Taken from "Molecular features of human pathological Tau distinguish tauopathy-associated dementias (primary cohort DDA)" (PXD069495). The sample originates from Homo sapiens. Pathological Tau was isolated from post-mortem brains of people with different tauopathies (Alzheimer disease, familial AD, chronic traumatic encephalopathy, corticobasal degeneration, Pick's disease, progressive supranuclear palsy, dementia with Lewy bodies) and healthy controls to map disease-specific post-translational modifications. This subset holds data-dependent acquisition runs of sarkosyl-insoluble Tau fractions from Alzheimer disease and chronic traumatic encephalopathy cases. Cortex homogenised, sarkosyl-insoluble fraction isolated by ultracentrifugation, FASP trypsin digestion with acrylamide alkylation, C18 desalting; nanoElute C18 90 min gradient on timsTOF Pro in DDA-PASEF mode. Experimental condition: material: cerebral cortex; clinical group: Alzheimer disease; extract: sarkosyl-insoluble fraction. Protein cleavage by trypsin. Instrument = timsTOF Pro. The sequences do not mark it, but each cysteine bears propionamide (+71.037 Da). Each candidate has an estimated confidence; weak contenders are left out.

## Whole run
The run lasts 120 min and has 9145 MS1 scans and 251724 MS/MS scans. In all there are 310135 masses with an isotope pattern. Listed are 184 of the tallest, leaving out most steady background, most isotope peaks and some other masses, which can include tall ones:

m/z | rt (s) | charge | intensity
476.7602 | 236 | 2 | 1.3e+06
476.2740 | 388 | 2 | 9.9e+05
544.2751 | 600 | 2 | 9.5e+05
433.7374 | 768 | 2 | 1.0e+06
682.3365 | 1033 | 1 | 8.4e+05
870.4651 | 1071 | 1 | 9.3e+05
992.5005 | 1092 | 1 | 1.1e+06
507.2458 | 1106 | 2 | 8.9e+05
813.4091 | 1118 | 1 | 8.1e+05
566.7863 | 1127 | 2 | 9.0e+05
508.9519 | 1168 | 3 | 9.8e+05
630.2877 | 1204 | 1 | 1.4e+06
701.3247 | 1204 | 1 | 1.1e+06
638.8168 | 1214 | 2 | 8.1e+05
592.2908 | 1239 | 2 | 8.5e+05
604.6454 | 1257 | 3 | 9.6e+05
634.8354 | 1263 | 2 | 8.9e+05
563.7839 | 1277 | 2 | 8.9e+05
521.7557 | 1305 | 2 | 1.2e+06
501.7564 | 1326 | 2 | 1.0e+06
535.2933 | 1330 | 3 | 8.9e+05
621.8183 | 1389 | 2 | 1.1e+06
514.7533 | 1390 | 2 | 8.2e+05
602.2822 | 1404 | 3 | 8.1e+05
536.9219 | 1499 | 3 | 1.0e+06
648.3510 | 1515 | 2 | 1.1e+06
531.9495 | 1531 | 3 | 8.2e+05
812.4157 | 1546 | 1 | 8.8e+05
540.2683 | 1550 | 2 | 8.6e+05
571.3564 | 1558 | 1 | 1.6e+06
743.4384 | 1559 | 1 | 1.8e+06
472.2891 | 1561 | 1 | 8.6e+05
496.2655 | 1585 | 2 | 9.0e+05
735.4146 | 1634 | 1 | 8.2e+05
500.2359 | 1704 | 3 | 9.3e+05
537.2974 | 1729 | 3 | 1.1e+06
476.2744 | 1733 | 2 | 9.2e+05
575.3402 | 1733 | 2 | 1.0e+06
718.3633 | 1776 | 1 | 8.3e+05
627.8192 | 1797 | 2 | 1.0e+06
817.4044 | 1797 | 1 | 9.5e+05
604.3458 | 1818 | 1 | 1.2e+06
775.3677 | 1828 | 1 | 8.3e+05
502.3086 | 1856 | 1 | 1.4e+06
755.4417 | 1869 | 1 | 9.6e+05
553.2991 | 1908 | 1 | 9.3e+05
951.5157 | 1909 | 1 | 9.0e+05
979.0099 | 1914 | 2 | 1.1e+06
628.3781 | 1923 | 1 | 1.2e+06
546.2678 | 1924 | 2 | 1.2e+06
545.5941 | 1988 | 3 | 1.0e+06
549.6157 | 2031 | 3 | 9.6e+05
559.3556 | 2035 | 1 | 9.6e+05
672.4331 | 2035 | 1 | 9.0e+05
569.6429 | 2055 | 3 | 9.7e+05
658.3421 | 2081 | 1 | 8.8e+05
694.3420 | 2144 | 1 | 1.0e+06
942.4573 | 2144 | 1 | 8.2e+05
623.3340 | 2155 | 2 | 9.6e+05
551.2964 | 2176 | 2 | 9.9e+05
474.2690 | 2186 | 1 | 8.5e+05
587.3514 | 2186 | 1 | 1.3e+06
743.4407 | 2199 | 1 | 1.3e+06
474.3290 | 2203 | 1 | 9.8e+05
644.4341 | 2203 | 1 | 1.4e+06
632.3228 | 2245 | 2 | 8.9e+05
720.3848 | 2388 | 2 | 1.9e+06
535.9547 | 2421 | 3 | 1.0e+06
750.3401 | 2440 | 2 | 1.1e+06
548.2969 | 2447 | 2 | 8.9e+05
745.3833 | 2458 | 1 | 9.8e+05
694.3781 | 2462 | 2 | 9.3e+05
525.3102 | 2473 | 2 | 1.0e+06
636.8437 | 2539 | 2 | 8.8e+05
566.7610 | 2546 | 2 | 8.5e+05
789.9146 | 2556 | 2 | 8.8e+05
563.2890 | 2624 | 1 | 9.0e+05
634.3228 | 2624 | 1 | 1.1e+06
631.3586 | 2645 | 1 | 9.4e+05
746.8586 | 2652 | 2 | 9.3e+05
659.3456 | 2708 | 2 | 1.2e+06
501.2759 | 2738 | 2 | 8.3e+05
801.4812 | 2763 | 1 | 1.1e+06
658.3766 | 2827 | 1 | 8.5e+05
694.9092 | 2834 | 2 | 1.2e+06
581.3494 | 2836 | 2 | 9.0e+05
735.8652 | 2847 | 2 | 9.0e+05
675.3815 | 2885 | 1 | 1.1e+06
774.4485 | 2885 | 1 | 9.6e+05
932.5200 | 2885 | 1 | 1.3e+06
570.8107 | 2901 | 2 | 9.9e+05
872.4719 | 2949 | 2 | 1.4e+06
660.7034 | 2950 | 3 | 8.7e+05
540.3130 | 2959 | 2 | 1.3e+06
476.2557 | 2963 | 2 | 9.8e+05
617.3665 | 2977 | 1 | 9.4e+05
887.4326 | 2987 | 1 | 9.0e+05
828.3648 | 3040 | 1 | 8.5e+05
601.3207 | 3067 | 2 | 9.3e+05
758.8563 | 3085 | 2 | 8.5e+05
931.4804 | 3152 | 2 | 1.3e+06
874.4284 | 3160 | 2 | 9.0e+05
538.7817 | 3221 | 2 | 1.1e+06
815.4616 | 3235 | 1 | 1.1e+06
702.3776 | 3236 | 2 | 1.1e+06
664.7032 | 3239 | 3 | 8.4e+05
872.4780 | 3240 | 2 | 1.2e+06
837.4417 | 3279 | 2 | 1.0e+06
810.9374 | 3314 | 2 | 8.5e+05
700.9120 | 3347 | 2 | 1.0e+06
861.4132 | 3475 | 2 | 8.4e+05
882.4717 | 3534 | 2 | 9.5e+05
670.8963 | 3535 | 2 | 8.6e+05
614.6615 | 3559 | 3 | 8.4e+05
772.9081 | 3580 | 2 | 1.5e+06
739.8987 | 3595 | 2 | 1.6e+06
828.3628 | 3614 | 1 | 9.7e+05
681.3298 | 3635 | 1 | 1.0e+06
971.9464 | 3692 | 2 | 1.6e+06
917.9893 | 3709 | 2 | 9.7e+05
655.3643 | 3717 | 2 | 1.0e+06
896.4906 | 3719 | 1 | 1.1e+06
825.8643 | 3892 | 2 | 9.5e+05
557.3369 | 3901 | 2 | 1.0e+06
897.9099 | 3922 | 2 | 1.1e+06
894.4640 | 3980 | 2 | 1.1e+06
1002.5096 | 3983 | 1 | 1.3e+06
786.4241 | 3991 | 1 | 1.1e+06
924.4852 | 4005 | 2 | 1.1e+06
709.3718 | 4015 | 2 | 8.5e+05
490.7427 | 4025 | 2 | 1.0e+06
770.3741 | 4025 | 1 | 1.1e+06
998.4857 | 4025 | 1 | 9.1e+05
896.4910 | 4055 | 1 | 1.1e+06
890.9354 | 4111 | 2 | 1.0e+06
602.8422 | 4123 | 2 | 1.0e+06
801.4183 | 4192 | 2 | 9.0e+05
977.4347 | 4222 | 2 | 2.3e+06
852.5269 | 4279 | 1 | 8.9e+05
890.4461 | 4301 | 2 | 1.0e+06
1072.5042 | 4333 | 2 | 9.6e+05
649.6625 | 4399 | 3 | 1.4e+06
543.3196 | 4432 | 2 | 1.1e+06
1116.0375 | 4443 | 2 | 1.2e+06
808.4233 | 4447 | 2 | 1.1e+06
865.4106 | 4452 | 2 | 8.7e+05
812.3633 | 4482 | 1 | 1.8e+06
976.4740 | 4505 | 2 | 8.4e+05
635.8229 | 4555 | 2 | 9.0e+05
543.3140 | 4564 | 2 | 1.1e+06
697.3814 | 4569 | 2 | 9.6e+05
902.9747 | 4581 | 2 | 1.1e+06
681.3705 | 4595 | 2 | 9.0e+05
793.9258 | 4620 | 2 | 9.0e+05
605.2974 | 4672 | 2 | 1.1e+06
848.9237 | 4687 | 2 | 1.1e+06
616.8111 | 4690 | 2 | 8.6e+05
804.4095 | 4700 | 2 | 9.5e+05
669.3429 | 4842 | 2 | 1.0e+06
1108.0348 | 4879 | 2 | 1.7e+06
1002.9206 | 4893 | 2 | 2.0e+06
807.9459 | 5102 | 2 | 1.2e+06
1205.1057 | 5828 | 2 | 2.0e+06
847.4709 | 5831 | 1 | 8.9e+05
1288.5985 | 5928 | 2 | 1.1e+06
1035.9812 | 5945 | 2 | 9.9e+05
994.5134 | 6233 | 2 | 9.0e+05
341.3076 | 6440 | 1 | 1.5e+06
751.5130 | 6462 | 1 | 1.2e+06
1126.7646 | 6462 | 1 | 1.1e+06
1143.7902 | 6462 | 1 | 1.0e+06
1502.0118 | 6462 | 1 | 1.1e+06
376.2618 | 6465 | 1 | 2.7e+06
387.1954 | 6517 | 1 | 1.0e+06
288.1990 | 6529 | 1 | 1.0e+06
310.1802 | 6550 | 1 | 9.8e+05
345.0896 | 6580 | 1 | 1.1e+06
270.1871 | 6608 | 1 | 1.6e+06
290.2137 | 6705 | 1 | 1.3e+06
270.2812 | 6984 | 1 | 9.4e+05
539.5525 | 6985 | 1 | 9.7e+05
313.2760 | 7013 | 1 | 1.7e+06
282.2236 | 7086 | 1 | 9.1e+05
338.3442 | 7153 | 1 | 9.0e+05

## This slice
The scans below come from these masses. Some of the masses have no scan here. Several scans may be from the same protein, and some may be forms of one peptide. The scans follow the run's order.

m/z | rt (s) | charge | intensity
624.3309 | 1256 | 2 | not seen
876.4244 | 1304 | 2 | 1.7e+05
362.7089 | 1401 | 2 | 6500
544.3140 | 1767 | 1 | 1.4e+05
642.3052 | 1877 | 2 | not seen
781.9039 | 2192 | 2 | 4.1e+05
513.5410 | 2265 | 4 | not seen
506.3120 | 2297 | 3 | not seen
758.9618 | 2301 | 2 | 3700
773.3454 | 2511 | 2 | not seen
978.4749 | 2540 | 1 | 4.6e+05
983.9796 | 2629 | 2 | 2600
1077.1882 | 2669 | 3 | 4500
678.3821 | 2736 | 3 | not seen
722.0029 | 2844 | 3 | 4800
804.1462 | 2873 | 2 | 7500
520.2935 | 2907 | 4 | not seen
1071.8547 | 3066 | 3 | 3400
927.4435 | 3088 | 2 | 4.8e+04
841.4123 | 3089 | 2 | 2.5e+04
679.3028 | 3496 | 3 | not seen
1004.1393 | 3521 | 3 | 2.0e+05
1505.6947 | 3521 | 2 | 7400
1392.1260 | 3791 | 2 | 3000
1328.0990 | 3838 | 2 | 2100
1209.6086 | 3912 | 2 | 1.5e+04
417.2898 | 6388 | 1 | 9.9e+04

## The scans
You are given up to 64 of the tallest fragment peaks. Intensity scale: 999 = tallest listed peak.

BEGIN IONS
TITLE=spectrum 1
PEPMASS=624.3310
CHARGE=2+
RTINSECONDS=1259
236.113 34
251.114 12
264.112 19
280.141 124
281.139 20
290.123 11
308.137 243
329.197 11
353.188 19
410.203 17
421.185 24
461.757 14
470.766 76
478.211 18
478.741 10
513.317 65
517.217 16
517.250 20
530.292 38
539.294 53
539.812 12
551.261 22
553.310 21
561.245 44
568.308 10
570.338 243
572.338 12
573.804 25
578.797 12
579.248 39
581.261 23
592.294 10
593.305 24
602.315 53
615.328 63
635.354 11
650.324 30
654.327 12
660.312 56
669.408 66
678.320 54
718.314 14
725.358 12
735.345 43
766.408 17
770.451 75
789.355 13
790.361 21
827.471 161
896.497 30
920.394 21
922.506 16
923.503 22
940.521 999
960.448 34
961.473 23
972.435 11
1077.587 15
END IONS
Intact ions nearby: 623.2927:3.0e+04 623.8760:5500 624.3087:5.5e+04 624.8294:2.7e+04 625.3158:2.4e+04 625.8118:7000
Fragment assignments: 513.317 [y5]; 570.338 [y6]; 669.408 [y7]; 770.451 [y8]; 827.471 [y9]; 421.185 [b4]; 478.211 [b5]; 579.248 [b6]; 678.320 [b7]; 735.345 [b8]; 960.448 [b11]; 553.310 [y6-NH3]; 561.245 [b6-H2O]; 660.312 [b7-H2O]; 551.261 [a6]; 650.324 [a7]; 615.328 [prec-H2O^2]
Best candidate: (+27.99)-TGHPGTVGPAGIR
Assignment confidence: 20%
Competing matches: T(+27.99)GHPGTVGPAGIR (5%)
Source protein: Collagen alpha-2(I) chain (COL1A2, P08123), if the peptide is right

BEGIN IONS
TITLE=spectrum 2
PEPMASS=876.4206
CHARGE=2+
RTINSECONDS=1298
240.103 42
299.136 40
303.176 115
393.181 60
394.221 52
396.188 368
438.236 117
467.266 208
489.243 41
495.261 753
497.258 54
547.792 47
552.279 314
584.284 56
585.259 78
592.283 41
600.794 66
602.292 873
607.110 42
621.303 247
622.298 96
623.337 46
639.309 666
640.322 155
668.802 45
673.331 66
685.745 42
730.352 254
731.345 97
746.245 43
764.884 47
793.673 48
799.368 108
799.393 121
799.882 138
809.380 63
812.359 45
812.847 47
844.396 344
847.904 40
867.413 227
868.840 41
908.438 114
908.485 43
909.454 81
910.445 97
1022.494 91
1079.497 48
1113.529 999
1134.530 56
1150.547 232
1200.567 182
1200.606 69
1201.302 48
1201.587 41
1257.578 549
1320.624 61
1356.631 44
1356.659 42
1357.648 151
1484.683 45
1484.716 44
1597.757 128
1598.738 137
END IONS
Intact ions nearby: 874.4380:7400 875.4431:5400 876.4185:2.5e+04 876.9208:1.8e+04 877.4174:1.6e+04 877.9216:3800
Fragment assignments: 303.176 [y3]; 489.243 [y5]; 602.292 [y6]; 673.331 [y7]; 730.352 [y8]; 844.396 [y9]; 1113.529 [y12]; 1200.567 [y13]; 600.794 [y13^2]; 1257.578 [y14]; 1356.659 [y15]; 1484.716 [y17]; 1597.757 [y18]; 799.393 [y18^2]; 847.904 [y19^2]; 396.188 [b5]; 495.261 [b6]; 552.279 [b7]; 639.309 [b8]; 809.380 [b10]; 908.438 [b11]; 1022.494 [b12]; 1079.497 [b13]; 1150.547 [b14]; 1320.624 [b16]; 584.284 [y6-H2O]; 585.259 [y6-NH3]; 621.303 [b8-H2O]; 467.266 [a6]; 867.413 [prec-H2O^2]; 299.136 [internal-GAP(+15.99)G]; 438.236 [internal-PP(+15.99)GAV]
Best candidate: GPP(+15.99)GAVGSP(+15.99)GVNGAP(+15.99)GEAGR
Assignment confidence: 75%
Source protein: Collagen alpha-2(I) chain (COL1A2, P08123), if the peptide is right

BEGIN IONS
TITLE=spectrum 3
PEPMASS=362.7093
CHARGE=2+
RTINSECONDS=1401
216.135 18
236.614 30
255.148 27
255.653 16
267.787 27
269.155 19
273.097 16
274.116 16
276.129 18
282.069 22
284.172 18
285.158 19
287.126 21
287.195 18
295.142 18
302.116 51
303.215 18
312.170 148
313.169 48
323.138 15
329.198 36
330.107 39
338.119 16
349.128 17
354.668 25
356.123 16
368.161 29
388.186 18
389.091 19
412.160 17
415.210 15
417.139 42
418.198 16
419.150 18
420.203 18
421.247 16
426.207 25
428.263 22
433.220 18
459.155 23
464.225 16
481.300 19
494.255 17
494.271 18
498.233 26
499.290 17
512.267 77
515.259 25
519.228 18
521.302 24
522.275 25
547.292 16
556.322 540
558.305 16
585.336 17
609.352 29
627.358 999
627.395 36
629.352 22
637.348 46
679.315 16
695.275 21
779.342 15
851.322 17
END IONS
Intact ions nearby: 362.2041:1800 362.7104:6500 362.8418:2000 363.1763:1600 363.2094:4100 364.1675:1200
Fragment assignments: 329.198 [y3]; 428.263 [y4]; 556.322 [y6]; 627.358 [y7]; 255.148 [y2-NH3]; 312.170 [y3-NH3]; 285.158 [internal-GAVG]
Best candidate: PAGAVGPR
Assignment confidence: 98%
Source protein: Collagen alpha-2(I) chain (COL1A2, P08123)

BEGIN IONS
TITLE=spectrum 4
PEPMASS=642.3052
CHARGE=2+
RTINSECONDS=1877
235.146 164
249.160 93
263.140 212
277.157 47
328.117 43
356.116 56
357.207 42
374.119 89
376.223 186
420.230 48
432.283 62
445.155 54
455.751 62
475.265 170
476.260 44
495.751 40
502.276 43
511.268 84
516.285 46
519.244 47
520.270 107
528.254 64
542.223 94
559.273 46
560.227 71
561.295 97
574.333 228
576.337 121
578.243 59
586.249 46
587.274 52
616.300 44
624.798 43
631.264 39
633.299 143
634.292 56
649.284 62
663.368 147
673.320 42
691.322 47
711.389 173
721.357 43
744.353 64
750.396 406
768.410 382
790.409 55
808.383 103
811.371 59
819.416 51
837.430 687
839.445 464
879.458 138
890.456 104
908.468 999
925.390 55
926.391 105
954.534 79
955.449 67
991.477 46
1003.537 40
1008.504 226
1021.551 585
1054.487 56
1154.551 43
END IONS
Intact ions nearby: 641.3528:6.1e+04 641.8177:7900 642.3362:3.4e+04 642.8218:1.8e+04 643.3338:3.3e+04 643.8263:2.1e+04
Fragment assignments: 475.265 [y4]; 574.333 [y5]; 711.389 [y6]; 768.410 [y7]; 839.445 [y8]; 420.230 [y8^2]; 455.751 [y9^2]; 520.270 [y10^2]; 1154.551 [y11]; 374.119 [b3]; 445.155 [b4]; 750.396 [y7-H2O]; 511.268 [y10-H2O^2]; 356.116 [b3-H2O]; 633.299 [prec-H2O^2]
Best candidate: EDEAAGHVTQAR
Assignment confidence: 99%
Source protein: a variant or close relative of Microtubule-associated protein tau (MAPT, P10636)

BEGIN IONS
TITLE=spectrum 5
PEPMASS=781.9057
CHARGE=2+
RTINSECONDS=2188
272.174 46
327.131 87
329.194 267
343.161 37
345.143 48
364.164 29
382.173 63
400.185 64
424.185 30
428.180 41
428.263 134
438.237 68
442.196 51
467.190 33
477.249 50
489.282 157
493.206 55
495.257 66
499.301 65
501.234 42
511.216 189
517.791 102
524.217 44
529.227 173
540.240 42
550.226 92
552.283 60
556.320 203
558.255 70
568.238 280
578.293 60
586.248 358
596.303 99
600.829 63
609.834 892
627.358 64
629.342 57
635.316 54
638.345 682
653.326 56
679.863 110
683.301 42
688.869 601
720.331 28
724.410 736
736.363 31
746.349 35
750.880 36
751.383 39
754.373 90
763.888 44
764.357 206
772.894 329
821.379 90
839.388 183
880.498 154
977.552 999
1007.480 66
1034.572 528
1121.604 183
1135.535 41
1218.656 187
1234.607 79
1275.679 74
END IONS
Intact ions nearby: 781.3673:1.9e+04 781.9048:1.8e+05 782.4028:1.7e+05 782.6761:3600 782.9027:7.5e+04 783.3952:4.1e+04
Against scan 3, this peptide measures about 838.39 Da heavier. Shared peaks include that scan's y3, y4, y6 and y7.
Fragment assignments: 272.174 [y2]; 329.194 [y3]; 428.263 [y4]; 499.301 [y5]; 556.320 [y6]; 627.358 [y7]; 724.410 [y8]; 880.498 [y10]; 977.552 [y11]; 489.282 [y11^2]; 1034.572 [y12]; 517.791 [y12^2]; 1121.604 [y13]; 1218.656 [y14]; 609.834 [y14^2]; 1275.679 [y15]; 638.345 [y15^2]; 688.869 [y16^2]; 345.143 [b4]; 442.196 [b5]; 529.227 [b6]; 586.248 [b7]; 683.301 [b8]; 839.388 [b10]; 1007.480 [b12]; 1135.535 [b14]; 1234.607 [b15]; 600.829 [y14-H2O^2]; 629.342 [y15-H2O^2]; 679.863 [y16-H2O^2]; 327.131 [b4-H2O]; 424.185 [b5-H2O]; 511.216 [b6-H2O]; 568.238 [b7-H2O]; 764.357 [b9-H2O]; 821.379 [b10-H2O]; 501.234 [a6]; 558.255 [a7]; 772.894 [prec-H2O^2]; 343.161 [internal-TGPS]; 438.237 [internal-PSGPV]; 495.257 [internal-PSGPVG]
Best candidate: GETGPSGPVGPAGAVGPR
Assignment confidence: 99%
Source protein: Collagen alpha-2(I) chain (COL1A2, P08123)

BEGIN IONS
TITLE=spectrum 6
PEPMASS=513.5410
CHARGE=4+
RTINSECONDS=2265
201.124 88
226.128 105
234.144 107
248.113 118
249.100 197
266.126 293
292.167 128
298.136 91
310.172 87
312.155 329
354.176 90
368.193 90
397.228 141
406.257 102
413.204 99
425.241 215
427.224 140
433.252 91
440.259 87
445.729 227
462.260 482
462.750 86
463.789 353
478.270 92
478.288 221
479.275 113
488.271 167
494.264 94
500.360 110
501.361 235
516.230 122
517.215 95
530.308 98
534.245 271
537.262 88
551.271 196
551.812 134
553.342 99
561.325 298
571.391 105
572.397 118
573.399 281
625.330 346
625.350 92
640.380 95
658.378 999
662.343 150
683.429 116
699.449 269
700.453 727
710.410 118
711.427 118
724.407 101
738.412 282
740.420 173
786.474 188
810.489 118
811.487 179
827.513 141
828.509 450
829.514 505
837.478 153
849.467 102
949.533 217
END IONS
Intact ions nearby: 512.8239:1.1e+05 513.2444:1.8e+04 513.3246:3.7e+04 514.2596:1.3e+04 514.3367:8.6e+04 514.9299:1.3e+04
Fragment assignments: 234.144 [y2]; 462.260 [y4]; 561.325 [y5]; 658.378 [y6]; 786.474 [y7]; 949.533 [y8]; 479.275 [y18^4]; 266.126 [b2]; 534.245 [b6]; 662.343 [b7]; 445.729 [b9^2]; 551.812 [b11^2]; 248.113 [b2-H2O]; 249.100 [b2-NH3]; 516.230 [b6-H2O]; 517.215 [b6-NH3]; 312.155 [internal-PVD]; 425.241 [internal-PVDL]
Best candidate: HQPGGGKVQ(+0.98)IVYKPVDLSK
Assignment confidence: 90%
Competing matches: HQPGGGKVQIVYKPVDLSK with an M+1 precursor (5%)
Source protein: a variant or close relative of Microtubule-associated protein tau (MAPT, P10636)

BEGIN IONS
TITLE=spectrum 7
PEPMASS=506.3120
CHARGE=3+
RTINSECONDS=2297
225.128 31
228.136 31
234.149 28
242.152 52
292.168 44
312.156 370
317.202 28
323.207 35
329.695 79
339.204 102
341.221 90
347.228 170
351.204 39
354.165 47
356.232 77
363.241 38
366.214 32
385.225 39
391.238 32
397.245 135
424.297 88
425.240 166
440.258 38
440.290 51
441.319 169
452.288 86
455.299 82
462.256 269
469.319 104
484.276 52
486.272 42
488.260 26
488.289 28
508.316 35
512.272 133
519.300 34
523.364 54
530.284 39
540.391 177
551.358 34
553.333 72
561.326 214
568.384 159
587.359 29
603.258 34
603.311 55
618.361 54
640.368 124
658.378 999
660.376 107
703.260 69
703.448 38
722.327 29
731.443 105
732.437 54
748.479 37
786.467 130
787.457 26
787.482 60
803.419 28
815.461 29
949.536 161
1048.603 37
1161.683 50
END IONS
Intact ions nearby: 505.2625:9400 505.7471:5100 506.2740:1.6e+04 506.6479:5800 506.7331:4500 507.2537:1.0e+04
Relative to scan 6, the neutral mass is about 534.22 Da lighter. The peaks in common include scan 6's y2, y4, y5, y6, y7 and y8.
Fragment assignments: 234.149 [y2]; 347.228 [y3]; 462.256 [y4]; 561.326 [y5]; 658.378 [y6]; 329.695 [y6^2]; 786.467 [y7]; 949.536 [y8]; 1048.603 [y9]; 1161.683 [y10]; 356.232 [b3]; 469.319 [b4]; 568.384 [b5]; 731.443 [b6]; 640.368 [y6-H2O]; 385.225 [y7-NH3^2]; 339.204 [b3-NH3]; 452.288 [b4-NH3]; 551.358 [b5-NH3]; 441.319 [a4]; 540.391 [a5]; 703.448 [a6]; 228.136 [internal-VQ]; 242.152 [internal-QI]; 292.168 [internal-YK]; 312.156 [internal-PVD]; 341.221 [internal-VQI]; 425.240 [internal-PVDL]; 440.290 [internal-VQIV]; 488.289 [internal-VYKP]; 512.272 [internal-PVDLS]
Best candidate: KVQIVYKPVDLSK
Assignment confidence: 99%
Source protein: a variant or close relative of Microtubule-associated protein tau (MAPT, P10636)

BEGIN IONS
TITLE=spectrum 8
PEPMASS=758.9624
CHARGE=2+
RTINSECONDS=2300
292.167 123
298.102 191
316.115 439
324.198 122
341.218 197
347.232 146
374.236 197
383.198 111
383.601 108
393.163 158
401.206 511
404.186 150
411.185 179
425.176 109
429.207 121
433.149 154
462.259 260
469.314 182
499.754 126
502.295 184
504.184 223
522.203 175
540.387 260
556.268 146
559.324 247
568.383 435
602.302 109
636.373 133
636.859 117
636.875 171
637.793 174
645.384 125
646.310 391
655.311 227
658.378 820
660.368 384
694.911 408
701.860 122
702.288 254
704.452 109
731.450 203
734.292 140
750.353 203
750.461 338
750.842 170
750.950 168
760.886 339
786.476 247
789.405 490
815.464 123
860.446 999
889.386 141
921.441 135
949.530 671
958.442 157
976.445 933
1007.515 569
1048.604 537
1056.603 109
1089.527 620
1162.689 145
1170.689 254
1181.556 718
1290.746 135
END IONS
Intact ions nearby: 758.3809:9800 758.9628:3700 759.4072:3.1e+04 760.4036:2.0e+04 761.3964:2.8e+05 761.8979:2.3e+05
Same neutral mass as scan 7, in a different charge state and at about the same time. The peaks in common include scan 7's b5, b6, y3, y4, y6, y7, y8 and y9.
Fragment assignments: 347.232 [y3]; 462.259 [y4]; 658.378 [y6]; 786.476 [y7]; 949.530 [y8]; 1048.604 [y9]; 645.384 [y11^2]; 694.911 [y12^2]; 469.314 [b4]; 568.383 [b5]; 731.450 [b6]; 1170.689 [b10]; 636.373 [y11-H2O^2]; 636.859 [y11-NH3^2]; 540.387 [a5]; 341.218 [internal-VQI]; 636.875 [y11-H2O^2 isotope]
Best candidate: KVQIVYKPVDLSK
Assignment confidence: 99%
Source protein: a variant or close relative of Microtubule-associated protein tau (MAPT, P10636)

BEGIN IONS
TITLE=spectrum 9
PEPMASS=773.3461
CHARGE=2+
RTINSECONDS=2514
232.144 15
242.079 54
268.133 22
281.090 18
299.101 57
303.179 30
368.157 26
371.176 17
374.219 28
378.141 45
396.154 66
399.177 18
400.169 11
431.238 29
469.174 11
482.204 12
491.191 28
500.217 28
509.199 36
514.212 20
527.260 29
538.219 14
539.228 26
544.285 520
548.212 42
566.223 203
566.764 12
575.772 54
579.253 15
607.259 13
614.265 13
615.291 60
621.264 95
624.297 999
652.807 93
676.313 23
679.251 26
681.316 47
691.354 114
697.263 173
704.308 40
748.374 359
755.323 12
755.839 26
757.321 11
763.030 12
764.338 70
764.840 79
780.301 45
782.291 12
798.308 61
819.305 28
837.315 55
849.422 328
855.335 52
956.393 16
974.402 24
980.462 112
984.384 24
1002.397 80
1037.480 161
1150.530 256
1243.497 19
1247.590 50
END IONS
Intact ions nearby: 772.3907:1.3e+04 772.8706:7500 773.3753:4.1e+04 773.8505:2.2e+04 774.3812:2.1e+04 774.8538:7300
Fragment assignments: 232.144 [y2]; 303.179 [y3]; 374.219 [y4]; 431.238 [y5]; 544.285 [y6]; 691.354 [y7]; 748.374 [y8]; 849.422 [y9]; 980.462 [y10]; 1037.480 [y11]; 509.199 [b6]; 566.223 [b7]; 697.263 [b8]; 798.308 [b9]; 855.335 [b10]; 1002.397 [b11]; 1243.497 [b14]; 527.260 [y6-NH3]; 491.191 [b6-H2O]; 548.212 [b7-H2O]; 679.251 [b8-H2O]; 780.301 [b9-H2O]; 837.315 [b10-H2O]; 984.384 [b11-H2O]; 974.402 [a11]; 764.338 [prec-H2O^2]; 764.840 [prec-NH3^2]
Best candidate: (+27.99)-GDGGPPGMTGFP(+15.99)GAAGR
Assignment confidence: 35%
Source protein: Collagen alpha-2(I) chain (COL1A2, P08123), if the peptide is right

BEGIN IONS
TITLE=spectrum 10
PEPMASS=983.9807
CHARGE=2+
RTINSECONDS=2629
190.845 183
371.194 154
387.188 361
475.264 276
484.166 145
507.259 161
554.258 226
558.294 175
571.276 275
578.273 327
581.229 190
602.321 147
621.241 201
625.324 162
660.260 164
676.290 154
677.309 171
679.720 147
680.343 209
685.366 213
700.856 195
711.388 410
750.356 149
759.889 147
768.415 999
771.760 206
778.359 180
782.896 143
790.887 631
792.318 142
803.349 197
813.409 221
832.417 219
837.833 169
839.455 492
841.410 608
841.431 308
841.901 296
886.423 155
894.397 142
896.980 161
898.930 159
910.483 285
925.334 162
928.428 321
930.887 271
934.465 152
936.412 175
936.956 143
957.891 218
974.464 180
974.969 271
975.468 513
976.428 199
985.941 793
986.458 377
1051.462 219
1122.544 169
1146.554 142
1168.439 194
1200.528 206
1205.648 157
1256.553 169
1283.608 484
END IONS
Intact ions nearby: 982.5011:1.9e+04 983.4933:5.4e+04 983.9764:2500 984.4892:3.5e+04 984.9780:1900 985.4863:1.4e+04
Compared with scan 4, this peptide measures about 683.35 Da heavier. Shared peaks include that scan's y4, y6, y7 and y8.
Fragment assignments: 475.264 [y4]; 711.388 [y6]; 768.415 [y7]; 839.455 [y8]; 910.483 [y9]; 1283.608 [y12]; 790.887 [y15^2]; 841.410 [y16^2]; 898.930 [y17^2]; 387.188 [b4]; 571.276 [b6]; 813.409 [b8]; 928.428 [b9]; 1256.553 [b13]; 832.417 [y16-H2O^2]; 974.969 [prec-H2O^2]; 975.468 [prec-NH3^2]
Best candidate: IGDTPSLEDEAAGHVTQAR
Assignment confidence: 99%
Source protein: a variant or close relative of Microtubule-associated protein tau (MAPT, P10636)

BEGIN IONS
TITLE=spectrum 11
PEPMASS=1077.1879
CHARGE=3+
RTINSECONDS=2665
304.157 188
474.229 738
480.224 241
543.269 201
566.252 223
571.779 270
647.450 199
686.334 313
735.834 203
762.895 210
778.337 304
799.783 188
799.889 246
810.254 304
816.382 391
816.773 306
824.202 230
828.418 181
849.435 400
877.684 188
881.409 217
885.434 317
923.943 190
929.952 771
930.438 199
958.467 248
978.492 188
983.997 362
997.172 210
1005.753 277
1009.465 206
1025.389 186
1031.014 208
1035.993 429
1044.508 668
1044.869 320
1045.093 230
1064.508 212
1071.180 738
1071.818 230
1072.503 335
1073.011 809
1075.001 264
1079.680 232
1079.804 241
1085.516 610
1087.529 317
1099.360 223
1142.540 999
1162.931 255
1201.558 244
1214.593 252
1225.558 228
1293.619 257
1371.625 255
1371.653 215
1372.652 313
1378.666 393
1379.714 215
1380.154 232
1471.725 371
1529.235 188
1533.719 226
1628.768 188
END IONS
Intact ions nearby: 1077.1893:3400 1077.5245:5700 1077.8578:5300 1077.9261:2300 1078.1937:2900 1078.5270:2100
Fragment assignments: 304.157 [y2]; 474.229 [y4]; 828.418 [y8]; 885.434 [y9]; 1085.516 [y11]; 543.269 [y11^2]; 1142.540 [y12]; 571.779 [y12^2]; 1371.653 [y15]; 686.334 [y15^2]; 799.889 [y18^2]; 849.435 [y19^2]; 983.997 [y22^2]; 566.252 [b7]; 778.337 [b9]; 816.382 [b18^2]; 929.952 [b21^2]; 958.467 [b22^2]; 1044.508 [b24^2]; 1073.011 [b25^2]; 1201.558 [b28^2]; 1293.619 [b30^2]; 1378.666 [b32^2]; 1529.235 [y34-H2O^2]; 1035.993 [b24-NH3^2]; 1064.508 [b25-NH3^2]; 1071.180 [prec-H2O^3]; 1372.652 [y15 isotope]
Best candidate: GPSGPP(+15.99)GPDGNKGEP(+15.99)GVVGAVGTAGP(+15.99)SGPSGLP(+15.99)GER
Assignment confidence: 35%
Source protein: Collagen alpha-2(I) chain (COL1A2, P08123), if the peptide is right

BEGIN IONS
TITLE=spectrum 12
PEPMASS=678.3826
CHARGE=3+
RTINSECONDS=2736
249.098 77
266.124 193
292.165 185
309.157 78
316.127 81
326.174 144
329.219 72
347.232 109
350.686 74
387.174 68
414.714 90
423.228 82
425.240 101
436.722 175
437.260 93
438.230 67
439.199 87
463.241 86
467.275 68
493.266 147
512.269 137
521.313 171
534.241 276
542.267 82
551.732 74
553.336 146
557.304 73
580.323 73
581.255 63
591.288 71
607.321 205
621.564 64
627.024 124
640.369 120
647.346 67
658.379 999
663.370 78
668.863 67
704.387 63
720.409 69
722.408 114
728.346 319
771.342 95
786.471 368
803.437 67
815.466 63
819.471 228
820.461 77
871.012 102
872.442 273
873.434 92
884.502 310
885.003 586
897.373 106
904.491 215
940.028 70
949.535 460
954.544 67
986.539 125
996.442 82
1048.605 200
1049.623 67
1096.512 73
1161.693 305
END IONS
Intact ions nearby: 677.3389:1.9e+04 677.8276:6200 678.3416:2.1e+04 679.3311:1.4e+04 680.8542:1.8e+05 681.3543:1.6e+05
Fragment assignments: 347.232 [y3]; 658.379 [y6]; 786.471 [y7]; 949.535 [y8]; 1048.605 [y9]; 1161.693 [y10]; 884.502 [y17^2]; 266.124 [b2]; 534.241 [b6]; 872.442 [b9]; 436.722 [b9^2]; 493.266 [b10^2]; 329.219 [y3-H2O]; 640.369 [y6-H2O]; 940.028 [y18-NH3^2]; 249.098 [b2-NH3]; 292.165 [internal-YK]; 425.240 [internal-PVDL]; 512.269 [internal-PVDLS]; 885.003 [y17^2 isotope]
Best candidate: HQPGGGKVQ(-17.03)IVYKPVDLSK
Assignment confidence: 40%
Source protein: a variant or close relative of Microtubule-associated protein tau (MAPT, P10636), if the peptide is right

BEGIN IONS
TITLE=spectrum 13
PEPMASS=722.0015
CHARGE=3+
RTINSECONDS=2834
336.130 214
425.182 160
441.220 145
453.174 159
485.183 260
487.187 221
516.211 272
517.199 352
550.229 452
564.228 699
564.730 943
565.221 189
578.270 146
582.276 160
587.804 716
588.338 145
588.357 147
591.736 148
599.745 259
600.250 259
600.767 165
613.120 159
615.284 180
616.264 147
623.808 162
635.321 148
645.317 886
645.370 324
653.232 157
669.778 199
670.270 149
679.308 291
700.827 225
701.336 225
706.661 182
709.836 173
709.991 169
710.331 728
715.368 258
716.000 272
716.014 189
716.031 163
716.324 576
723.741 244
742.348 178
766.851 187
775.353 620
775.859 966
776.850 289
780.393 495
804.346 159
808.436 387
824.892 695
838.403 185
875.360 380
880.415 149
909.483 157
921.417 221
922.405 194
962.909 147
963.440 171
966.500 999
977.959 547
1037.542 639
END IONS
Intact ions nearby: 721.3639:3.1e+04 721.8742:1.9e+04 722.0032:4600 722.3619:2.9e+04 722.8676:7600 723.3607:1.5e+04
Fragment assignments: 588.338 [y5]; 645.370 [y6]; 808.436 [y7]; 909.483 [y8]; 966.500 [y9]; 1037.542 [y10]; 587.804 [y11^2]; 645.317 [y12^2]; 709.836 [y13^2]; 775.353 [y14^2]; 824.892 [y15^2]; 880.415 [y16^2]; 679.308 [y18^3]; 516.211 [b4]; 615.284 [b5]; 875.360 [b7]; 564.228 [b9^2]; 599.745 [b10^2]; 700.827 [y13-H2O^2]; 701.336 [y13-NH3^2]; 766.851 [y14-NH3^2]; 669.778 [b12-H2O^2]; 670.270 [b12-NH3^2]; 716.000 [prec-H2O^3]; 716.324 [prec-NH3^3]; 453.174 [internal-EDHA]; 564.730 [b9^2 isotope]; 600.250 [b10^2 isotope]; 775.859 [y14^2 isotope]
Best candidate: QEFE(-18.01)VMEDHAGTYGLGDRK
Assignment confidence: 70%
Competing matches: QE(-18.01)FEVMEDHAGTYGLGDRK (10%)
Source protein: Microtubule-associated protein tau (MAPT, P10636)

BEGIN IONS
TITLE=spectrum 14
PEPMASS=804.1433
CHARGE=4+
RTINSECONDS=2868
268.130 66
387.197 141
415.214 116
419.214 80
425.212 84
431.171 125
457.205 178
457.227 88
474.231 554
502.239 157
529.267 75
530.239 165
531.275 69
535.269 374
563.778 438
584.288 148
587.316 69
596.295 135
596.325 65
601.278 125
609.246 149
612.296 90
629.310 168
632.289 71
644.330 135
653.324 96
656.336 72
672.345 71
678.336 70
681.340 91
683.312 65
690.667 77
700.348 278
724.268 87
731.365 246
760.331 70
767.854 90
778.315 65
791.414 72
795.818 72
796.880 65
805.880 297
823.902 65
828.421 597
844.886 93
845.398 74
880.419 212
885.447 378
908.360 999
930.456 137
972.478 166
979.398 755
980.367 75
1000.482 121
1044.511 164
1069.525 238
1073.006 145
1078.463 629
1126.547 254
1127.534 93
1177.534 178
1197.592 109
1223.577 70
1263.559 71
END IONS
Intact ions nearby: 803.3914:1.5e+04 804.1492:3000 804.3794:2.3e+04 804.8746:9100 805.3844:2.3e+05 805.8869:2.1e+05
Fragment assignments: 474.231 [y4]; 587.316 [y5]; 644.330 [y6]; 731.365 [y7]; 828.421 [y8]; 885.447 [y9]; 972.478 [y10]; 1069.525 [y11]; 535.269 [y11^2]; 1126.547 [y12]; 563.778 [y12^2]; 1197.592 [y13]; 678.336 [y15^2]; 1263.559 [b14]; 632.289 [b14^2]; 844.886 [b19^2]; 880.419 [b20^2]; 1044.511 [b24^2]; 1073.006 [b25^2]; 457.205 [y4-NH3]; 760.331 [b9-H2O]; 530.239 [b12-H2O^2]; 1000.482 [b23-NH3^2]; 268.130 [internal-GPP(+15.99)]
Best candidate: GPSGPP(+15.99)GPDGNKGEP(+15.99)GVVGAVGTAGPSGPSGLP(+15.99)GER
Assignment confidence: 30%
Source protein: Collagen alpha-2(I) chain (COL1A2, P08123), if the peptide is right

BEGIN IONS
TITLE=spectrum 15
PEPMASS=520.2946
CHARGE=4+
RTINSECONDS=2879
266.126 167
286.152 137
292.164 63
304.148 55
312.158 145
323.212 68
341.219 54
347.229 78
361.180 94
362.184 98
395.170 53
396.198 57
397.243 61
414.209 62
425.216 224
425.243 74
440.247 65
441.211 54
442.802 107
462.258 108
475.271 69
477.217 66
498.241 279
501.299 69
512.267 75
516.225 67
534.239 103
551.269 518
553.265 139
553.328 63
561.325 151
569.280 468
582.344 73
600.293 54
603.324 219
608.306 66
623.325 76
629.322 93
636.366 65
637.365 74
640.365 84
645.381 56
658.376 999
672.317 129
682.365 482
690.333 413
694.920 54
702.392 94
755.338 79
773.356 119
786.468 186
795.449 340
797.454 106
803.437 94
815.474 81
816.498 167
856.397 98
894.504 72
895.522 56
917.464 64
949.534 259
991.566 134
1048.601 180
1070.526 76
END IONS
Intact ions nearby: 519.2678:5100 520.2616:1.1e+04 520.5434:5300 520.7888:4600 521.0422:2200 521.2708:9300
Compared with scan 6, this peptide measures about 27.01 Da heavier. Recurring here: scan 6's b2, b6, y4, y5, y6, y7 and y8.
Fragment assignments: 347.229 [y3]; 462.258 [y4]; 561.325 [y5]; 658.376 [y6]; 786.468 [y7]; 949.534 [y8]; 475.271 [y8^2]; 1048.601 [y9]; 645.381 [y11^2]; 694.920 [y12^2]; 266.126 [b2]; 477.217 [b5]; 534.239 [b6]; 690.333 [b7]; 917.464 [b9]; 640.365 [y6-H2O]; 636.366 [y11-H2O^2]; 516.225 [b6-H2O]; 672.317 [b7-H2O]; 312.158 [internal-PVD]; 341.219 [internal-VQI]; 425.216 [internal-PGGGK(+27.99)]; 425.243 [internal-PVDL]
Best candidate: HQPGGGK(+27.99)VQIVYKPVDLSK
Assignment confidence: 90%
Source protein: a variant or close relative of Microtubule-associated protein tau (MAPT, P10636)

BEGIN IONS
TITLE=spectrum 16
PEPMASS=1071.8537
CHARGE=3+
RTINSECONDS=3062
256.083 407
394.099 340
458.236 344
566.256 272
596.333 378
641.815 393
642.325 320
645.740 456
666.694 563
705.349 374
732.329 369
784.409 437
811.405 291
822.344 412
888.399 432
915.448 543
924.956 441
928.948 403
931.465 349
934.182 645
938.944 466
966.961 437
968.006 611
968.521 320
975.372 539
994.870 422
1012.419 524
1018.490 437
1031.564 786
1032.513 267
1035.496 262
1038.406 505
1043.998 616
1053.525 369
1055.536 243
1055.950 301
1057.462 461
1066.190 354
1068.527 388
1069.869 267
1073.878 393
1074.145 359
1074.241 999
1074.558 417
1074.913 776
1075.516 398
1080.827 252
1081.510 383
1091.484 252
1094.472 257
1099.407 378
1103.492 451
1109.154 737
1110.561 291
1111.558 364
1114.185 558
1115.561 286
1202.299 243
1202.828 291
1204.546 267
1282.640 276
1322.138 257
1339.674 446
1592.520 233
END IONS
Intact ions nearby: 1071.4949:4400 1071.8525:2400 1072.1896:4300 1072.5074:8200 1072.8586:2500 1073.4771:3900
Fragment assignments: 458.236 [y4]; 1053.525 [y11]; 1110.561 [y12]; 1282.640 [y14]; 641.815 [y14^2]; 1339.674 [y15]; 968.006 [y22^2]; 1032.513 [y23^2]; 566.256 [b7]; 888.399 [b20^2]; 1322.138 [b31^2]; 928.948 [b21-H2O^2]; 1043.998 [b24-NH3^2]; 1066.190 [prec-NH3^3]; 1111.558 [y12 isotope]
Best candidate: GPSGPP(+15.99)GP(+15.99)DGNKGEP(+15.99)GVVGAVGTAGPSGPSGLPGER
Assignment confidence: 25%
Source protein: Collagen alpha-2(I) chain (COL1A2, P08123), if the peptide is right

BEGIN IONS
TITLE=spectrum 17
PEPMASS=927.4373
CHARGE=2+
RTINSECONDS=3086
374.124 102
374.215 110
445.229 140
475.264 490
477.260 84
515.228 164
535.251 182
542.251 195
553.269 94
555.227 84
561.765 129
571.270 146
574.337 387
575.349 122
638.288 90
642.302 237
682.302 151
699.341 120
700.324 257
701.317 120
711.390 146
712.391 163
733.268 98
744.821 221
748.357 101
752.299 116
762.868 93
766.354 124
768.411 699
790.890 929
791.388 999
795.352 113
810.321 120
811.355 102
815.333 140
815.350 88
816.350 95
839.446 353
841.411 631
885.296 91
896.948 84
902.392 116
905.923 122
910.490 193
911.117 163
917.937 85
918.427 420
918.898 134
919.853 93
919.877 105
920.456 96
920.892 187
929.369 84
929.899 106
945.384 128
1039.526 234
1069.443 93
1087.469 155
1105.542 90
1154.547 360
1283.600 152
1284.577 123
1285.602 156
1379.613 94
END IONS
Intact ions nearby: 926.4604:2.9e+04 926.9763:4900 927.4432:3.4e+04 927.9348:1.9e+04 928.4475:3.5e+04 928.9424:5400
Against scan 10, the neutral mass is about 113.09 Da lighter. Shared peaks include scan 10's y4, y6, y7, y8, y9, y12, y15^2 and y16^2. Shifted by that mass: scan 10's b8 to 700.324 (b7 here), b9 to 815.350 (b8 here).
Fragment assignments: 374.215 [y3]; 475.264 [y4]; 574.337 [y5]; 711.390 [y6]; 768.411 [y7]; 839.446 [y8]; 910.490 [y9]; 1039.526 [y10]; 1154.547 [y11]; 1283.600 [y12]; 642.302 [y12^2]; 790.890 [y15^2]; 841.411 [y16^2]; 571.270 [b6]; 700.324 [b7]; 815.350 [b8]; 1379.613 [b14]; 553.269 [b6-H2O]; 682.302 [b7-H2O]; 918.427 [prec-H2O^2]; 791.388 [y15^2 isotope]
Best candidate: GDTPSLEDEAAGHVTQAR
Assignment confidence: 99%
Source protein: a variant or close relative of Microtubule-associated protein tau (MAPT, P10636)

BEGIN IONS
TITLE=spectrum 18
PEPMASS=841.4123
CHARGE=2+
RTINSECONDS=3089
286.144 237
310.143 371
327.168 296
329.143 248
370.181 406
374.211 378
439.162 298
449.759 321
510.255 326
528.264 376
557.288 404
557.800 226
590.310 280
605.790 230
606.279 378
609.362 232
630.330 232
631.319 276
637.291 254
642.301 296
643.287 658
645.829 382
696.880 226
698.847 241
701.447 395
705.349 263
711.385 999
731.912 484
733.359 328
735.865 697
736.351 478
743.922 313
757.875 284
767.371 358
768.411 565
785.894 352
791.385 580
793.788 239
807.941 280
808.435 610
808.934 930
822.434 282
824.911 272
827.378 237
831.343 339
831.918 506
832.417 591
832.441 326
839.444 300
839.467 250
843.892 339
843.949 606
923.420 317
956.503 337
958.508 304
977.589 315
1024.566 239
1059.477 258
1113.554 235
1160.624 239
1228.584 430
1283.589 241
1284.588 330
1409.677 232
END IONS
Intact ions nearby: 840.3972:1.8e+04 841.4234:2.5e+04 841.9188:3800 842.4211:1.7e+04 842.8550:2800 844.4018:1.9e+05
Compared with scan 17, the neutral mass is about 172.05 Da lighter. Shared peaks include scan 17's y3, y6, y7, y8, y12 and y12^2. Shifted by that mass: scan 17's b7 to 528.264 (b5 here), b8 to 643.287 (b6 here).
Fragment assignments: 374.211 [y3]; 711.385 [y6]; 768.411 [y7]; 839.444 [y8]; 1283.589 [y12]; 642.301 [y12^2]; 698.847 [y13^2]; 286.144 [b3]; 528.264 [b5]; 643.287 [b6]; 822.434 [y8-NH3]; 733.359 [y14-H2O^2]; 510.255 [b5-H2O]; 832.417 [prec-H2O^2]; 329.143 [internal-EAAG]; 1284.588 [y12 isotope]
Best candidate: TPSLEDEAAGHVTQAR
Assignment confidence: 99%
Source protein: a variant or close relative of Microtubule-associated protein tau (MAPT, P10636)

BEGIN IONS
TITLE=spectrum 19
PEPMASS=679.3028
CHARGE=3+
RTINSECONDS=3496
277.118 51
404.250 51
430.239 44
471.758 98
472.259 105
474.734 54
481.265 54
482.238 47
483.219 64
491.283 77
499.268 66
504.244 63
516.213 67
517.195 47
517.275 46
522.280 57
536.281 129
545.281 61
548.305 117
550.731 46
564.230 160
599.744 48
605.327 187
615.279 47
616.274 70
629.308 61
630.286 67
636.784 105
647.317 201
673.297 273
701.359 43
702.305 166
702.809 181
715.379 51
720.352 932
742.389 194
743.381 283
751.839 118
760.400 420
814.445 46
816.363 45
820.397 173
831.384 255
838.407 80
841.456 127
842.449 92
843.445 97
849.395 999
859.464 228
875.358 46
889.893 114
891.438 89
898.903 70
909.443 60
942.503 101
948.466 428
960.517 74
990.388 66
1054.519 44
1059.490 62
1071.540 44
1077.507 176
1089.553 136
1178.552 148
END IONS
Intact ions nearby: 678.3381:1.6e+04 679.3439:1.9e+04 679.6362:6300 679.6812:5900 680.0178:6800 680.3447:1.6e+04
Fragment assignments: 517.275 [y5]; 838.407 [y8]; 909.443 [y9]; 636.784 [y12^2]; 702.305 [y13^2]; 751.839 [y14^2]; 816.363 [y15^2]; 889.893 [y16^2]; 990.388 [b8]; 564.230 [b9^2]; 599.744 [b10^2]; 499.268 [y5-H2O]; 820.397 [y8-H2O]; 891.438 [y9-H2O]; 516.213 [b4-H2O]; 517.195 [b4-NH3]; 615.279 [b5-H2O]; 875.358 [b7-H2O]; 673.297 [prec-H2O^3]; 702.809 [y13^2 isotope]
Best candidate: QEFEVMED(-18.01)HAGTYGLGDR
Assignment confidence: 50%
Competing matches: QEFEVME(-18.01)DHAGTYGLGDR (35%)
Source protein: Microtubule-associated protein tau (MAPT, P10636)

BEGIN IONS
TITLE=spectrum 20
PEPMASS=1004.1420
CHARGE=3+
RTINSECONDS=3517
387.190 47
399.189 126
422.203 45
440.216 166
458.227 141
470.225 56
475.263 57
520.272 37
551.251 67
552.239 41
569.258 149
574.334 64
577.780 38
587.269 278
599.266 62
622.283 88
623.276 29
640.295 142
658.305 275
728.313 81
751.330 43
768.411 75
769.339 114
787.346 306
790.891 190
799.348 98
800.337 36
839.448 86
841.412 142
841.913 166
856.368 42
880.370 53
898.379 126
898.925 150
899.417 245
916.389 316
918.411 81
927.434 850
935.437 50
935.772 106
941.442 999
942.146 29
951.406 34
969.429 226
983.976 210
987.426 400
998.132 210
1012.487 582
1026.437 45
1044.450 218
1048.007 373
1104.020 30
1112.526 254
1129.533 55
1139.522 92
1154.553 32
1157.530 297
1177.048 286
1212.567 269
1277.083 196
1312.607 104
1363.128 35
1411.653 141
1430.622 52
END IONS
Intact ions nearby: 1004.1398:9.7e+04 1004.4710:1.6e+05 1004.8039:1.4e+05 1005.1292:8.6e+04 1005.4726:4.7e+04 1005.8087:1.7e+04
Against scan 10, the neutral mass is about 1043.46 Da heavier. Recurring here: scan 10's y4, y7, y8, y15^2, y16^2 and y17^2. Shifted by that mass: that scan's b4 to 1430.622 (b15 here).
Fragment assignments: 475.263 [y4]; 574.334 [y5]; 768.411 [y7]; 839.448 [y8]; 520.272 [y10^2]; 1154.553 [y11]; 577.780 [y11^2]; 790.891 [y15^2]; 841.412 [y16^2]; 898.925 [y17^2]; 927.434 [y18^2]; 983.976 [y19^2]; 1012.487 [y20^2]; 1048.007 [y21^2]; 1112.526 [y22^2]; 1177.048 [y23^2]; 1212.567 [y24^2]; 1277.083 [y25^2]; 1312.607 [y26^2]; 1363.128 [y27^2]; 1411.653 [y28^2]; 941.442 [y28^3]; 387.190 [b4]; 458.227 [b5]; 587.269 [b6]; 658.305 [b7]; 787.346 [b8]; 916.389 [b9]; 987.426 [b10]; 1044.450 [b11]; 1157.530 [b12]; 1430.622 [b15]; 1104.020 [y22-NH3^2]; 440.216 [b5-H2O]; 569.258 [b6-H2O]; 640.295 [b7-H2O]; 769.339 [b8-H2O]; 898.379 [b9-H2O]; 1026.437 [b11-H2O]; 1139.522 [b12-H2O]; 1129.533 [a12]; 998.132 [prec-H2O^3]; 399.189 [internal-PTAE]; 470.225 [internal-PTAEA]; 599.266 [internal-PTAEAE]; 841.913 [y16^2 isotope]
Best candidate: STPTAEAEEAGIGDTPSLEDEAAGHVTQAR
Assignment confidence: 99%
Source protein: a variant or close relative of Microtubule-associated protein tau (MAPT, P10636)

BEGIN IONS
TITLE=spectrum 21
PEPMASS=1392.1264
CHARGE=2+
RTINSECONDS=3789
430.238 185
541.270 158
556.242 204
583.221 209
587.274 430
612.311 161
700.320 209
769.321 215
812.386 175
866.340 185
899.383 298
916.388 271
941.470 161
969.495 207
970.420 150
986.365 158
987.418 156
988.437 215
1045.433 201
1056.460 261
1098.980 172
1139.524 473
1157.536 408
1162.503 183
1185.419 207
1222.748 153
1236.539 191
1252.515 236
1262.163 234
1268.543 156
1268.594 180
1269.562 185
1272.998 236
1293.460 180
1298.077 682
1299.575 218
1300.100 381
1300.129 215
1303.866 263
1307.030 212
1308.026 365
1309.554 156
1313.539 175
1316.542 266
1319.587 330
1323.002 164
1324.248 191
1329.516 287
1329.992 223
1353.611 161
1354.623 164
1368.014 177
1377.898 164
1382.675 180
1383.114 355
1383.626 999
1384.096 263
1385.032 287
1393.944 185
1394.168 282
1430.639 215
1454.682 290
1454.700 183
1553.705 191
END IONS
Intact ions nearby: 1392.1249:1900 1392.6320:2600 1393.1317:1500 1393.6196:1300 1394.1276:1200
Compared with scan 20, this peptide measures about 227.17 Da lighter. The peaks in common include that scan's b6, b9, b10, b12 and b15. Moved by the same mass, divided by the ion's charge: that scan's y24^2 to 1098.980 (y22^2 here), y28^2 to 1298.077 (y26^2 here).
Fragment assignments: 541.270 [y5]; 612.311 [y6]; 812.386 [y8]; 1056.460 [y10]; 1353.611 [y13]; 1454.682 [y14]; 1098.980 [y22^2]; 1298.077 [y26^2]; 587.274 [b6]; 916.388 [b9]; 987.418 [b10]; 1157.536 [b12]; 1430.639 [b15]; 1268.594 [b26^2]; 1139.524 [b12-H2O]; 1383.114 [prec-H2O^2]; 1383.626 [prec-NH3^2]; 1354.623 [y13 isotope]
Best candidate: STPTAEAEEAGIGDTPSLEDEAAGHVTQ
Assignment confidence: 90%
Source protein: a variant or close relative of Microtubule-associated protein tau (MAPT, P10636)

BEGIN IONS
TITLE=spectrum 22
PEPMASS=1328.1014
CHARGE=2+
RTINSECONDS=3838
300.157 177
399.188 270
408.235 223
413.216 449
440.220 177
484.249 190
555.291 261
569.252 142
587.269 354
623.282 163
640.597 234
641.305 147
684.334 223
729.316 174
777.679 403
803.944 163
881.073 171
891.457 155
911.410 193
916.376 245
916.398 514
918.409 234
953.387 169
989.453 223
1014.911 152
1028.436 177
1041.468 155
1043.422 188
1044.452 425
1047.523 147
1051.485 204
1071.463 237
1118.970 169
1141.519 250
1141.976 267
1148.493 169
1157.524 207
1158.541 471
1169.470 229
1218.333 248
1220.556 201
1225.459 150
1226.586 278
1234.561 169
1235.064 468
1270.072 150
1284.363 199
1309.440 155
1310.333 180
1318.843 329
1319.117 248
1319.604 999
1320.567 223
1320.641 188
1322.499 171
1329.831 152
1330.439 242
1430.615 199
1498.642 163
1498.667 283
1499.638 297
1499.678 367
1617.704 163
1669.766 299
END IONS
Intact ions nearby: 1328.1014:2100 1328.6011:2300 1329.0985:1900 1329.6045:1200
Compared with scan 21, the neutral mass is about 128.05 Da lighter. Shared peaks include that scan's b6, b9, b12 and b15. Shifted by that mass: scan 21's y5 to 413.216 (y4 here), y6 to 484.249 (y5 here), y8 to 684.334 (y7 here).
Fragment assignments: 413.216 [y4]; 484.249 [y5]; 555.291 [y6]; 684.334 [y7]; 1498.667 [y15]; 587.269 [b6]; 916.398 [b9]; 1044.452 [b11]; 1157.524 [b12]; 1430.615 [b15]; 440.220 [b5-H2O]; 569.252 [b6-H2O]; 1319.117 [prec-H2O^2]; 1319.604 [prec-NH3^2]; 300.157 [internal-TPT]; 399.188 [internal-PTAE]; 1499.678 [y15 isotope]
Best candidate: STPTAEAEEAGIGDTPSLEDEAAGHVT
Assignment confidence: 90%
Source protein: a variant or close relative of Microtubule-associated protein tau (MAPT, P10636)

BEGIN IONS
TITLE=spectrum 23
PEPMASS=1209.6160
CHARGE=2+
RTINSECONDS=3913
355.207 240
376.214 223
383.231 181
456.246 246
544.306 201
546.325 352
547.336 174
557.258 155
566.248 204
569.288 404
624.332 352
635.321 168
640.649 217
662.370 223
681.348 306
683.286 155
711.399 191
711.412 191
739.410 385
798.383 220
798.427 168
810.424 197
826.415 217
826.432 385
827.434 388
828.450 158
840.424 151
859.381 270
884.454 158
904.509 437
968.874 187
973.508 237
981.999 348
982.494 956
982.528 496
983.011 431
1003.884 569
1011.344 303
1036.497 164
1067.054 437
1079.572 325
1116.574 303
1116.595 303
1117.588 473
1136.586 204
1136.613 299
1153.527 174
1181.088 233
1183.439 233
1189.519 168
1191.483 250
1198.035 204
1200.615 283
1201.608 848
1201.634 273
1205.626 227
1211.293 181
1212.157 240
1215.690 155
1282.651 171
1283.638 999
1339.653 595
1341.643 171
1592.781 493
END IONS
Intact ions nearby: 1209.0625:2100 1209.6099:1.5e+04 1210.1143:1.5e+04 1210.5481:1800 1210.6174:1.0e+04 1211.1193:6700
Fragment assignments: 376.214 [y4]; 546.325 [y6]; 1282.651 [y14]; 1339.653 [y15]; 1592.781 [y18]; 840.424 [y19^2]; 981.999 [y22^2]; 1067.054 [y24^2]; 1116.595 [y25^2]; 1181.088 [y26^2]; 456.246 [b5]; 569.288 [b6]; 739.410 [b8]; 826.432 [b9]; 1079.572 [b12]; 1136.586 [b13]; 884.454 [y10-NH3]; 1200.615 [prec-H2O^2]; 383.231 [internal-VGLP(+15.99)]; 827.434 [b9 isotope]
Best candidate: GEVGLP(+15.99)GLSGPVGPP(+15.99)GNP(+15.99)GANGLTGAK
Assignment confidence: 35%
Source protein: Collagen alpha-2(I) chain (COL1A2, P08123), if the peptide is right

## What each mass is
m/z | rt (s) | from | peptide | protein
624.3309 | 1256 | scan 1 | (+27.99)-TGHPGTVGPAGIR (only a guess) | COL1A2, if the peptide is right
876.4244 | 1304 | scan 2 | GPP(+15.99)GAVGSP(+15.99)GVNGAP(+15.99)GEAGR (uncertain) | COL1A2, if the peptide is right
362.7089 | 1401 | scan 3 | PAGAVGPR | COL1A2
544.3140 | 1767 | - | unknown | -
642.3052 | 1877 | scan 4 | EDEAAGHVTQAR | a variant or close relative of MAPT
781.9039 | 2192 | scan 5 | GETGPSGPVGPAGAVGPR | COL1A2
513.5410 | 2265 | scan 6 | HQPGGGKVQ(+0.98)IVYKPVDLSK | a variant or close relative of MAPT
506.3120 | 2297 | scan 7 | KVQIVYKPVDLSK | a variant or close relative of MAPT
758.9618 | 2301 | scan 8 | KVQIVYKPVDLSK | a variant or close relative of MAPT
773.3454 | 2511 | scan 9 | (+27.99)-GDGGPPGMTGFP(+15.99)GAAGR (only a guess) | COL1A2, if the peptide is right
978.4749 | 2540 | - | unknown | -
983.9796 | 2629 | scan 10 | IGDTPSLEDEAAGHVTQAR | a variant or close relative of MAPT
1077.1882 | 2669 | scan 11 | GPSGPP(+15.99)GPDGNKGEP(+15.99)GVVGAVGTAGP(+15.99)SGPSGLP(+15.99)GER (only a guess) | COL1A2, if the peptide is right
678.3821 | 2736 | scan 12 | HQPGGGKVQ(-17.03)IVYKPVDLSK (only a guess) | a variant or close relative of MAPT, if the peptide is right
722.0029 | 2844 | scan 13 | QEFE(-18.01)VMEDHAGTYGLGDRK (site uncertain) | MAPT
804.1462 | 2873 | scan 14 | GPSGPP(+15.99)GPDGNKGEP(+15.99)GVVGAVGTAGPSGPSGLP(+15.99)GER (only a guess) | COL1A2, if the peptide is right
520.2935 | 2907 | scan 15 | HQPGGGK(+27.99)VQIVYKPVDLSK | a variant or close relative of MAPT
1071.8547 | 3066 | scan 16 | GPSGPP(+15.99)GP(+15.99)DGNKGEP(+15.99)GVVGAVGTAGPSGPSGLPGER (only a guess) | COL1A2, if the peptide is right
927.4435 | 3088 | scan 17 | GDTPSLEDEAAGHVTQAR | a variant or close relative of MAPT
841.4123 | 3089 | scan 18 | TPSLEDEAAGHVTQAR | a variant or close relative of MAPT
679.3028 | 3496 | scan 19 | QEFEVMED(-18.01)HAGTYGLGDR (site uncertain) | MAPT
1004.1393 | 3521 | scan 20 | STPTAEAEEAGIGDTPSLEDEAAGHVTQAR | a variant or close relative of MAPT
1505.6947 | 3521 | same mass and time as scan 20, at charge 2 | STPTAEAEEAGIGDTPSLEDEAAGHVTQAR | a variant or close relative of MAPT
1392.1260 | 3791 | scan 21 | STPTAEAEEAGIGDTPSLEDEAAGHVTQ | a variant or close relative of MAPT
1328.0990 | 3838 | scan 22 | STPTAEAEEAGIGDTPSLEDEAAGHVT | a variant or close relative of MAPT
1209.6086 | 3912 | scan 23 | GEVGLP(+15.99)GLSGPVGPP(+15.99)GNP(+15.99)GANGLTGAK (only a guess) | COL1A2, if the peptide is right
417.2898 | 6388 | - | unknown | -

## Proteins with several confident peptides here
- Scans 3 and 5: 2 peptides of Collagen alpha-2(I) chain (COL1A2, P08123). These scans cover residues 979-996 of its 1366 residues. Scans 1, 2, 9, 11, 14, 16 and 23 may belong here too.
- Scans 4, 6, 7, 8, 10, 13, 15, 17, 18, 19, 20, 21 and 22: 11 peptides of Microtubule-associated protein tau (MAPT, P10636) or of its close relatives. Scan 12 may belong here too.